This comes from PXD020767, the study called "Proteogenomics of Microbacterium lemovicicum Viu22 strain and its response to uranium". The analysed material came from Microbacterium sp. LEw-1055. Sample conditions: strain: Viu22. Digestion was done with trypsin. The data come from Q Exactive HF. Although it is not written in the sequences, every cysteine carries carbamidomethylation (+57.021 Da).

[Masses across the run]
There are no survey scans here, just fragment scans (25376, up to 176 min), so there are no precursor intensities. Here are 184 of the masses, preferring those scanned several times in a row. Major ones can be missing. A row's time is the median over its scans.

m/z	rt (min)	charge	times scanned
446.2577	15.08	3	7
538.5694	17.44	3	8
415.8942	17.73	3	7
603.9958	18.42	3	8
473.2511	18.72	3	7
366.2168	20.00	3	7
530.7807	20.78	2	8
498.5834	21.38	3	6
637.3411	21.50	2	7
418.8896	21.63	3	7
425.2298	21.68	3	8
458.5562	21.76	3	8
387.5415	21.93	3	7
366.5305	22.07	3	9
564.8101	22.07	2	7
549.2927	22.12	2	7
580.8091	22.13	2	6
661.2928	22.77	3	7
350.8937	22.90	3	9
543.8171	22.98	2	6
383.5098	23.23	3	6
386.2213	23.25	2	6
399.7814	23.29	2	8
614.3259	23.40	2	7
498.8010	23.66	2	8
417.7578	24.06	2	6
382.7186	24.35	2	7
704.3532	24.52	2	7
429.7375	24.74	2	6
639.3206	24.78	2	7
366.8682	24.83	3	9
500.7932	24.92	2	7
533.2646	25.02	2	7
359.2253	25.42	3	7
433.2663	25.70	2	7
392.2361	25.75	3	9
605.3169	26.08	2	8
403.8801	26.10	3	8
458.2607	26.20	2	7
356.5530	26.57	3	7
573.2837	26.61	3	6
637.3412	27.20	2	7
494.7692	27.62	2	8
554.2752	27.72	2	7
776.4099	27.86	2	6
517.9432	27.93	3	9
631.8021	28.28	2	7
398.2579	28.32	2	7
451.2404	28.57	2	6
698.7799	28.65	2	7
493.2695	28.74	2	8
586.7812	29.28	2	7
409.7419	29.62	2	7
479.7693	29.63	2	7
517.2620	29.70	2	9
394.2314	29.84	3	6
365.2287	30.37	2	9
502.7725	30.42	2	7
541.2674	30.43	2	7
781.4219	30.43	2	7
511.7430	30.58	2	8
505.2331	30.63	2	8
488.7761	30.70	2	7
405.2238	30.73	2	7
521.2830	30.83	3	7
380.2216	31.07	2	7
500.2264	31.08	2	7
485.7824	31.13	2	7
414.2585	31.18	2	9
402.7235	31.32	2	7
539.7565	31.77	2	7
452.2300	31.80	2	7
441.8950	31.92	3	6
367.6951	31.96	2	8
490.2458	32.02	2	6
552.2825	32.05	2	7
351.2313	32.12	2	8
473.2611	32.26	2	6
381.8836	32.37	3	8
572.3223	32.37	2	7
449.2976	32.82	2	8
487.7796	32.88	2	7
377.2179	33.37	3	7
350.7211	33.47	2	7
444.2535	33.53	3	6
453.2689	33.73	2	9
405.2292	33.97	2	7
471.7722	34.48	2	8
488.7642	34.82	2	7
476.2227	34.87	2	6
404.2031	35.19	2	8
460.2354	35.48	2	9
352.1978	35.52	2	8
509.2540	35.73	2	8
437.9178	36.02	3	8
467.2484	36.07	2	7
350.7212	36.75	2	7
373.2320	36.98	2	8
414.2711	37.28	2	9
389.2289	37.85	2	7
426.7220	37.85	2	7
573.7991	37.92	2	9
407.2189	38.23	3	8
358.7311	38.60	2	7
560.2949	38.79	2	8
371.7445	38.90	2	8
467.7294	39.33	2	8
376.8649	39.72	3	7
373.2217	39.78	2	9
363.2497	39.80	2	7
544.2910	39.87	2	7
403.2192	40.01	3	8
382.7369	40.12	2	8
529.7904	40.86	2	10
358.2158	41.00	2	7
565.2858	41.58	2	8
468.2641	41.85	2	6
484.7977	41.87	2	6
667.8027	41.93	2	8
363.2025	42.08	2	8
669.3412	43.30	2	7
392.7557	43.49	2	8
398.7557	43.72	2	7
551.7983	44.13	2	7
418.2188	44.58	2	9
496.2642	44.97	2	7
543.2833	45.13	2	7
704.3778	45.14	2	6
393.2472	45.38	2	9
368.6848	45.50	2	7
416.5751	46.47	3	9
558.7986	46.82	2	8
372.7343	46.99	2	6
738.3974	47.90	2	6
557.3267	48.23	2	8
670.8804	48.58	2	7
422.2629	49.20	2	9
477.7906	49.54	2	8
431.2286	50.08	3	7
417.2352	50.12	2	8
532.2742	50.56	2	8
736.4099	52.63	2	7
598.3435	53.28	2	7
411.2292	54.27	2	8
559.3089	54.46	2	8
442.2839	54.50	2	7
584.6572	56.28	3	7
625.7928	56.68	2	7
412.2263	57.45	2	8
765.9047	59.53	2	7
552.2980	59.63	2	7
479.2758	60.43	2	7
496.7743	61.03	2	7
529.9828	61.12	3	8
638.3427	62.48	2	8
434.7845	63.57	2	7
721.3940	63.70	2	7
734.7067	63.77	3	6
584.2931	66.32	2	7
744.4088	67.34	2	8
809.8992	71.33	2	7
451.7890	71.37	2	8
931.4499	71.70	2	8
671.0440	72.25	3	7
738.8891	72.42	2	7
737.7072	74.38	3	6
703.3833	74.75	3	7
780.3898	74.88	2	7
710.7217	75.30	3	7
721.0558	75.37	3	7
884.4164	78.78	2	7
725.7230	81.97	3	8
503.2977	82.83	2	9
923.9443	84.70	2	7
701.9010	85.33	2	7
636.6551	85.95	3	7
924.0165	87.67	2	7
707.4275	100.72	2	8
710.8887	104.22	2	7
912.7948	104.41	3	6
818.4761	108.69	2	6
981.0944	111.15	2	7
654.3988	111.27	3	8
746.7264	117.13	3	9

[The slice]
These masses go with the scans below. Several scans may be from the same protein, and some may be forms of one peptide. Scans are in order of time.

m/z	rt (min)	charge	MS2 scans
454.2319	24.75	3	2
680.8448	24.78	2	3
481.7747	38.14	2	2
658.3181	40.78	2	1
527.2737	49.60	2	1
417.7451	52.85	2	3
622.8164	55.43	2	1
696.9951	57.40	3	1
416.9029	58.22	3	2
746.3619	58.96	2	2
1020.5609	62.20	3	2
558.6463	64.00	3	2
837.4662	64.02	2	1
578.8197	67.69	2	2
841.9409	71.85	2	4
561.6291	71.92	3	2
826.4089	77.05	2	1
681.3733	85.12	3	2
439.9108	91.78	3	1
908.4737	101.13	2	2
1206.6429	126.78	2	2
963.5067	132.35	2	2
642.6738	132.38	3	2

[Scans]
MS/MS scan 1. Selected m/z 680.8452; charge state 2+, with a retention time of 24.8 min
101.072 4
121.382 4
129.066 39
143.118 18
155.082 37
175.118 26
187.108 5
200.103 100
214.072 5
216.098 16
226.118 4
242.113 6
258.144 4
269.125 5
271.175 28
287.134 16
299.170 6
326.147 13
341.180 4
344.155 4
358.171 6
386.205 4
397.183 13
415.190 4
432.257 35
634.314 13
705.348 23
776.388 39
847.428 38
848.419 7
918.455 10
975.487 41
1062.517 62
Best hit: AGAVSGAAAASDSAVR 0.99
What each peak is: 101.072 [a2]; 129.066 [b2]; 175.118 [y1]; 187.108 [internal VS]; 200.103 [b3]; 216.098 [internal SGA]; 258.144 [internal AVS]; 271.175 [a4]; 287.134 [internal SGAA]; 299.170 [b4]; 386.205 [b5]; 432.257 [y4]; 634.314 [y6]; 705.348 [y7]; 776.388 [y8]; 847.428 [y9]; 918.455 [y10]; 975.487 [y11]; 1062.517 [y12]

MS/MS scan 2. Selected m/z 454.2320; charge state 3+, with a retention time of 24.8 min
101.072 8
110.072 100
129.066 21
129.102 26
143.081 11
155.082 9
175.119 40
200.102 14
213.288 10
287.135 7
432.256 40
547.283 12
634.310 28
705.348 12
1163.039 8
The same neutral mass as scan 1, in a different charge state and at about the same time. Shared peaks include scan 1's b2, b3, y1, y4, y6 and y7.
Best hit: AGAVSGAAAASDSAVR 0.90
What each peak is: 101.072 [a2]; 129.066 [b2]; 143.081 [internal AA]; 175.119 [y1]; 200.102 [b3]; 287.135 [internal SGAA]; 432.256 [y4]; 547.283 [y5]; 634.310 [y6]; 705.348 [y7]

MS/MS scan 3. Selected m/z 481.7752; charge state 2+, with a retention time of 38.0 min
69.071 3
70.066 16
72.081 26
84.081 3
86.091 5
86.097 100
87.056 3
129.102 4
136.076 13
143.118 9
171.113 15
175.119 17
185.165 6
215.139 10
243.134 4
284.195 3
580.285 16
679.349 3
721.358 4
Best hit: VAIVGANYR 0.65
What each peak is: 72.081 [imm(V)]; 86.097 [imm(L/I)]; 87.056 [imm(N)]; 136.076 [imm(Y)]; 143.118 [a2]; 171.113 [b2]; 175.119 [y1]; 284.195 [b3]; 580.285 [y5]; 679.349 [y6]

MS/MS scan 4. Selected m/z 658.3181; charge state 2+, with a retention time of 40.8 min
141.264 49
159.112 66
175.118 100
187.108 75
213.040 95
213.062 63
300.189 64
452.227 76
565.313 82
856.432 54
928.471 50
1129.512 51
Best hit: VSSDAQYLYNR 0.99
What each peak is: 159.112 [a2]; 175.118 [y1]; 187.108 [b2]; 452.227 [y3]; 565.313 [y4]; 856.432 [y6]; 1129.512 [y9]

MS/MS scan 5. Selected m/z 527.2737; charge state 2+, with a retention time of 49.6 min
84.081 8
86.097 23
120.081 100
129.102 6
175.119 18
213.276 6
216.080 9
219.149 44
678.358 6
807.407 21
Best hit: FVETMTGIR 0.85
What each peak is: 86.097 [imm(L/I)]; 120.081 [imm(F)]; 175.119 [y1]; 219.149 [a2]; 678.358 [y6]; 807.407 [y7]

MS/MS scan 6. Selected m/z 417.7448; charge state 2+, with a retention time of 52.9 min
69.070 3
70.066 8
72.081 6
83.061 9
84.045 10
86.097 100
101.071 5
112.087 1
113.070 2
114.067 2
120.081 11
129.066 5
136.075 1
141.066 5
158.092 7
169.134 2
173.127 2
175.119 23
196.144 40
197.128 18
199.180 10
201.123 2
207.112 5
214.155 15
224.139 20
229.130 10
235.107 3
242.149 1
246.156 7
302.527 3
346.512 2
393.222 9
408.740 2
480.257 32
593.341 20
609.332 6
Best hit: QLISFAR 0.99
What each peak is: 84.045 [imm(Q-NH3)]; 86.097 [imm(L/I)]; 101.071 [a1]; 112.087 [imm(R-NH3)]; 120.081 [imm(F)]; 158.092 [y1-NH3]; 173.127 [internal IS-CO]; 175.119 [y1]; 201.123 [internal IS]; 207.112 [internal SF-CO]; 214.155 [a2]; 224.139 [b2-H2O]; 229.130 [y2-NH3]; 235.107 [internal SF]; 242.149 [b2]; 246.156 [y2]; 393.222 [y3]; 408.740 [parent-H2O++]; 480.257 [y4]; 593.341 [y5]

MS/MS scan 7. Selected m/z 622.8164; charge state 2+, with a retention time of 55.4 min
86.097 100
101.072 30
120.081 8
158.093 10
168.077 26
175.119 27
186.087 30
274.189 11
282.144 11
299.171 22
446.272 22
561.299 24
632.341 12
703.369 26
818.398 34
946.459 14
Best hit: QGLQDAADALSR 0.99
What each peak is: 86.097 [imm(L/I)]; 101.072 [a1]; 158.093 [a2]; 168.077 [b2-H2O]; 175.119 [y1]; 186.087 [b2]; 282.144 [b3-NH3]; 299.171 [b3]; 446.272 [y4]; 561.299 [y5]; 632.341 [y6]; 703.369 [y7]; 818.398 [y8]; 946.459 [y9]

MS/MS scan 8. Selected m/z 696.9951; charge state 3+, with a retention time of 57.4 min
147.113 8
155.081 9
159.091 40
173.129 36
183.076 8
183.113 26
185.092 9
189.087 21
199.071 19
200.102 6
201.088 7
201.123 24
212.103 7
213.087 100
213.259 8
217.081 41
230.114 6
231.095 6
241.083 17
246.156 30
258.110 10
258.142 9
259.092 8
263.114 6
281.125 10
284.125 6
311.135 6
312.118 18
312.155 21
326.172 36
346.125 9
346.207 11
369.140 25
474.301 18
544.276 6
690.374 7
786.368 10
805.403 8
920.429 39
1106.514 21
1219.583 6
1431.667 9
Best hit: LSEEAGAPDLWDDTDKAQK 0.99
What each peak is: 147.113 [y1]; 159.091 [imm(W)]; 173.129 [a2]; 183.113 [b2-H2O]; 200.102 [internal AGA]; 201.123 [b2]; 258.110 [internal EAG]; 258.142 [y2-NH3]; 284.125 [internal APD]; 312.155 [b3-H2O]; 326.172 [internal PDL]; 346.125 [internal SEE]; 346.207 [y3]; 474.301 [y4]; 690.374 [y6]; 805.403 [y7]; 920.429 [y8]; 1106.514 [y9]; 1219.583 [y10]; 1431.667 [y12]

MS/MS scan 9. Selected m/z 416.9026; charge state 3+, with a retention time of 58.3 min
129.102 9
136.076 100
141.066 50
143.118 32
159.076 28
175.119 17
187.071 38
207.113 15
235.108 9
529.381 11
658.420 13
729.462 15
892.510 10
Best hit: ADAVYAELLKR 0.99
What each peak is: 136.076 [imm(Y)]; 159.076 [a2]; 175.119 [y1]; 187.071 [b2]; 207.113 [internal YA-CO]; 235.108 [internal YA]; 529.381 [y4]; 658.420 [y5]; 729.462 [y6]

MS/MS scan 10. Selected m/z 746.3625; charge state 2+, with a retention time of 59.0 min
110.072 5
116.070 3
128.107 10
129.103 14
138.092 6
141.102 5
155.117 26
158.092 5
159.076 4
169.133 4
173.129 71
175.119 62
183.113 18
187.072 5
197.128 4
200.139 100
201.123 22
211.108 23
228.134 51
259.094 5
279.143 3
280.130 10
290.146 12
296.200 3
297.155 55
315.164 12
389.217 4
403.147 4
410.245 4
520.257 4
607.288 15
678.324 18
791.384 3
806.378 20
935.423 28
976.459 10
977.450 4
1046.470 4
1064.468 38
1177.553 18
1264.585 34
Best hit: NLSIEEQASMVDR 0.99
What each peak is: 158.092 [y1-NH3]; 159.076 [internal AS]; 173.129 [internal LS-CO]; 175.119 [y1]; 183.113 [internal LS-H2O]; 200.139 [a2]; 201.123 [internal LS]; 211.108 [b2-NH3]; 228.134 [b2]; 259.094 [internal EE]; 290.146 [y2]; 297.155 [b3-H2O]; 315.164 [b3]; 389.217 [y3]; 520.257 [y4]; 607.288 [y5]; 678.324 [y6]; 806.378 [y7]; 935.423 [y8]; 1064.468 [y9]; 1177.553 [y10]; 1264.585 [y11]

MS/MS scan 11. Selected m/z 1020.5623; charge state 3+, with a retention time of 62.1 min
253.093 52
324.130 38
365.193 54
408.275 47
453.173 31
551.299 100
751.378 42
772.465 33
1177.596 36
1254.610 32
Best hit: VKAHDEANAAGIGDLVLINETRPLSATKR 0.60
What each peak is: 253.093 [internal HD]; 324.130 [internal AHD]; 453.173 [internal AHDE]; 551.299 [b5]; 751.378 [b7]; 772.465 [y7]; 1177.596 [b12]

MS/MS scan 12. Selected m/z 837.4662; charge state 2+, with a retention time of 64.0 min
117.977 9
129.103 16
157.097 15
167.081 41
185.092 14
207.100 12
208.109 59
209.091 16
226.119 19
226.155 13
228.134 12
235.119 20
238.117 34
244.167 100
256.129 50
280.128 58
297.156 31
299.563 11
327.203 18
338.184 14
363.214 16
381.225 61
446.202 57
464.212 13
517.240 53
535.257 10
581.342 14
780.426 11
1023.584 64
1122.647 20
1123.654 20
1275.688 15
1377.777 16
Best hit: QPAPSAVSEILTVHPK 0.90
What each peak is: 129.103 [y1-H2O]; 157.097 [internal PS-CO]; 167.081 [internal PS-H2O]; 185.092 [internal PS]; 208.109 [b2-H2O]; 209.091 [b2-NH3]; 226.119 [b2]; 226.155 [y2-H2O]; 235.119 [internal HP]; 238.117 [internal APS-H2O]; 244.167 [y2]; 256.129 [internal APS]; 280.128 [b3-NH3]; 297.156 [b3]; 338.184 [internal TVH]; 363.214 [y3-H2O]; 381.225 [y3]; 464.212 [b5-NH3]; 535.257 [b6-NH3]; 581.342 [y5]; 1023.584 [y9]; 1122.647 [y10]; 1123.654 [y10 M+1]; 1275.688 [b13-H2O]; 1377.777 [y13]

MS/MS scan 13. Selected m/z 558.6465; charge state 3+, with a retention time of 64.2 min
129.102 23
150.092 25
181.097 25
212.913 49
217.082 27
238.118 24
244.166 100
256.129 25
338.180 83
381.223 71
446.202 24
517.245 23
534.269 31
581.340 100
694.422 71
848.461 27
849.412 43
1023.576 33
The same neutral mass as scan 12, at another charge and at about the same time. Shared peaks include scan 12's y2, y3, y5 and y9.
Best hit: QPAPSAVSEILTVHPK 0.90
What each peak is: 129.102 [y1-H2O]; 217.082 [internal SE]; 238.118 [internal APS-H2O]; 244.166 [y2]; 256.129 [internal APS]; 338.180 [internal TVH]; 381.223 [y3]; 534.269 [b6-H2O]; 581.340 [y5]; 694.422 [y6]; 849.412 [b9-H2O]; 1023.576 [y9]

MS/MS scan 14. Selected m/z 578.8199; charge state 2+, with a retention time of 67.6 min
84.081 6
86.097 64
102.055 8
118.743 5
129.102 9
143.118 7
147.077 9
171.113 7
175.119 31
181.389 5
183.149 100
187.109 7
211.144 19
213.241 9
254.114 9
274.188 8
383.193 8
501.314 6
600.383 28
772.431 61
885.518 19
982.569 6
Best hit: SSPIGDVAAAIR 0.99
What each peak is: 86.097 [imm(L/I)]; 143.118 [internal IG-CO]; 147.077 [a2]; 171.113 [internal IG]; 175.119 [y1]; 183.149 [internal PI-CO]; 211.144 [internal PI]; 254.114 [b3-H2O]; 383.193 [internal PIGD]; 501.314 [y5]; 600.383 [y6]; 772.431 [y8]; 885.518 [y9]; 982.569 [y10]

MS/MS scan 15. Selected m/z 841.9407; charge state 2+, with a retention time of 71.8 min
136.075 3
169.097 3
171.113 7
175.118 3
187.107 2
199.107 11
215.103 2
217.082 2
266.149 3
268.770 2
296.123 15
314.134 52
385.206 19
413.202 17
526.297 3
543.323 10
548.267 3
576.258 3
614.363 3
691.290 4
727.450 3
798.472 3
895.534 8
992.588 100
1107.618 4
Best hit: PTDVYDPPALAPGTLR 0.99
What each peak is: 136.075 [imm(Y)]; 169.097 [internal PA]; 171.113 [a2]; 175.118 [y1]; 187.107 [internal DV-CO]; 199.107 [b2]; 215.103 [internal DV]; 217.082 [internal TD]; 266.149 [internal PPA]; 296.123 [b3-H2O]; 314.134 [b3]; 385.206 [a4]; 413.202 [b4]; 526.297 [y5-NH3]; 543.323 [y5]; 548.267 [a5]; 576.258 [b5]; 614.363 [y6]; 691.290 [b6]; 727.450 [y7]; 798.472 [y8]; 895.534 [y9]; 992.588 [y10]; 1107.618 [y11]

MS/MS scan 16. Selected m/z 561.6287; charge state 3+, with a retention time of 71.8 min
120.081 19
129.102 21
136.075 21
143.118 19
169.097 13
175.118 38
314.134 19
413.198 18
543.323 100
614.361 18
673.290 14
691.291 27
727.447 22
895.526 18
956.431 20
The same neutral mass as scan 15, in a different charge state and at about the same time. Shared peaks include that scan's b3, b4, b6, y1, y5, y6, y7 and y9.
Best hit: PTDVYDPPALAPGTLR 0.99
What each peak is: 136.075 [imm(Y)]; 169.097 [internal PA]; 175.118 [y1]; 314.134 [b3]; 413.198 [b4]; 543.323 [y5]; 614.361 [y6]; 691.291 [b6]; 727.447 [y7]; 895.526 [y9]; 956.431 [b9]

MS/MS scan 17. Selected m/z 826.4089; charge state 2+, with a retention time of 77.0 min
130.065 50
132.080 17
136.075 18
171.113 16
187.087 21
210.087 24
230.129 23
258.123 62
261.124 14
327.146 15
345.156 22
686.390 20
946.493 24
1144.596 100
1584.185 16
Best hit: AWSYPTPYPTAIER 0.90
What each peak is: 136.075 [imm(Y)]; 230.129 [a2]; 258.123 [b2]; 261.124 [internal YP]; 327.146 [b3-H2O]; 345.156 [b3]; 686.390 [y6]; 946.493 [y8]; 1144.596 [y10]

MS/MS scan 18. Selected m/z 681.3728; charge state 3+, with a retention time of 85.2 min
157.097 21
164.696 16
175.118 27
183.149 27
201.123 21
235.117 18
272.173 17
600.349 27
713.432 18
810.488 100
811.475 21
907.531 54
Best hit: DSANPHILSLSPPLNITPR 0.90
What each peak is: 175.118 [y1]; 201.123 [internal LS]; 272.173 [y2]; 600.349 [y5]; 713.432 [y6]; 810.488 [y7]; 907.531 [y8]

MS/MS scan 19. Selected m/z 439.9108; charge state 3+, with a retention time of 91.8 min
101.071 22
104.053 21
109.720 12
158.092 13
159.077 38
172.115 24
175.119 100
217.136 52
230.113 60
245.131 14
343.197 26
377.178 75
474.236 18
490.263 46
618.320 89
Best hit: MISAALLGALSDR 0.99
What each peak is: 104.053 [imm(M)]; 158.092 [y1-NH3]; 159.077 [internal SA]; 175.119 [y1]; 217.136 [a2]; 230.113 [internal SAA]; 245.131 [b2]; 343.197 [internal ISAA]; 377.178 [y3]; 474.236 [b5]; 490.263 [y4]; 618.320 [y6]

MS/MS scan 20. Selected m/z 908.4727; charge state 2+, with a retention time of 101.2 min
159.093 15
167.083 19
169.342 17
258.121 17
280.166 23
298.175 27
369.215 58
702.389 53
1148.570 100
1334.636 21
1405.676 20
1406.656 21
Best hit: IPSIAWPSFDQTQLGR 0.90
What each peak is: 159.093 [imm(W)]; 258.121 [internal AW]; 280.166 [b3-H2O]; 298.175 [b3]; 369.215 [internal PSIA]; 702.389 [y6]; 1148.570 [y10]; 1334.636 [y11]; 1405.676 [y12]

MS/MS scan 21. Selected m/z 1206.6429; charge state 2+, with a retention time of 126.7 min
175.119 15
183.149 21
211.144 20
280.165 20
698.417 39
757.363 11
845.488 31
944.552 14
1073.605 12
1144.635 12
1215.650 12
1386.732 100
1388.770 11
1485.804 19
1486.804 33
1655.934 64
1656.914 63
Best hit: ESGSPLSVGLVGNAAEVFPELLAR 0.90
What each peak is: 175.119 [y1]; 183.149 [internal PL-CO]; 211.144 [internal PL]; 698.417 [y6]; 757.363 [b8]; 845.488 [y7]; 944.552 [y8]; 1073.605 [y9]; 1144.635 [y10]; 1215.650 [y11]; 1386.732 [y13]; 1485.804 [y14]; 1486.804 [y14 M+1]; 1655.934 [y16]

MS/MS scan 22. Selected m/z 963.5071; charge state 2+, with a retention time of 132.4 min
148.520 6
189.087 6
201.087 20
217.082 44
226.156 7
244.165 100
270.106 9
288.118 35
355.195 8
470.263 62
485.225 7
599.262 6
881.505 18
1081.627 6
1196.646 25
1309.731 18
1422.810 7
Best hit: SEAESLLDTVLNALPEPK 0.99
What each peak is: 189.087 [a2]; 201.087 [internal EA]; 217.082 [b2]; 226.156 [y2-H2O]; 244.165 [y2]; 270.106 [b3-H2O]; 288.118 [b3]; 355.195 [y3-H2O]; 470.263 [y4]; 599.262 [b6-H2O]; 881.505 [y8]; 1081.627 [y10]; 1196.646 [y11]; 1309.731 [y12]; 1422.810 [y13]

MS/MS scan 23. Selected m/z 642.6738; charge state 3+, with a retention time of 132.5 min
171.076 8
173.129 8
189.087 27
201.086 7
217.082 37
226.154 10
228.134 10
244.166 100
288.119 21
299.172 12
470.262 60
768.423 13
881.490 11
The same neutral mass as scan 22, in a different charge state and at about the same time. Recurring here: scan 22's b2, b3, y2 and y4.
Best hit: SEAESLLDTVLNALPEPK 0.90
What each peak is: 189.087 [a2]; 201.086 [internal EA]; 217.082 [b2]; 226.154 [y2-H2O]; 228.134 [internal LN]; 244.166 [y2]; 288.119 [b3]; 299.172 [internal LNA]; 470.262 [y4]; 768.423 [y7]

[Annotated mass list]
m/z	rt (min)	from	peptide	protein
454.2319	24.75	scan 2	AGAVSGAAAASDSAVR	-
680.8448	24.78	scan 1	AGAVSGAAAASDSAVR	-
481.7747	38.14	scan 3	VAIVGANYR (uncertain)	-
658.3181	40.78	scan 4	VSSDAQYLYNR	-
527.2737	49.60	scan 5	FVETMTGIR	a variant or close relative of ABC transporter (A0A2T7WZ32)
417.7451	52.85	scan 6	QLISFAR	ABC transporter (A0A2T7WZ32)
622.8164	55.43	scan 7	QGLQDAADALSR	-
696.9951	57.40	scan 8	LSEEAGAPDLWDDTDKAQK	-
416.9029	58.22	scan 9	ADAVYAELLKR	-
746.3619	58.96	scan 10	NLSIEEQASMVDR	-
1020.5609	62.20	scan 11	VKAHDEANAAGIGDLVLINETRPLSATKR (uncertain)	-
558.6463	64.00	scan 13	QPAPSAVSEILTVHPK	-
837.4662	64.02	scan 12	QPAPSAVSEILTVHPK	-
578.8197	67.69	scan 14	SSPIGDVAAAIR	-
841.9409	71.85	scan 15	PTDVYDPPALAPGTLR	-
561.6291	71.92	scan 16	PTDVYDPPALAPGTLR	-
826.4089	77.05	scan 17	AWSYPTPYPTAIER	-
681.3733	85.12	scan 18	DSANPHILSLSPPLNITPR	-
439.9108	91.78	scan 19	MISAALLGALSDR	-
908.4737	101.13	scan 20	IPSIAWPSFDQTQLGR	-
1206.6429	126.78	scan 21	ESGSPLSVGLVGNAAEVFPELLAR	-
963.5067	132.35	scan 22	SEAESLLDTVLNALPEPK	-
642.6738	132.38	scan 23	SEAESLLDTVLNALPEPK	-

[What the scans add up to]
- Scans 5 and 6: 2 peptides of ABC transporter (DC432_00020, A0A2T7WZ32, Microbacterium testaceum) or of its close relatives.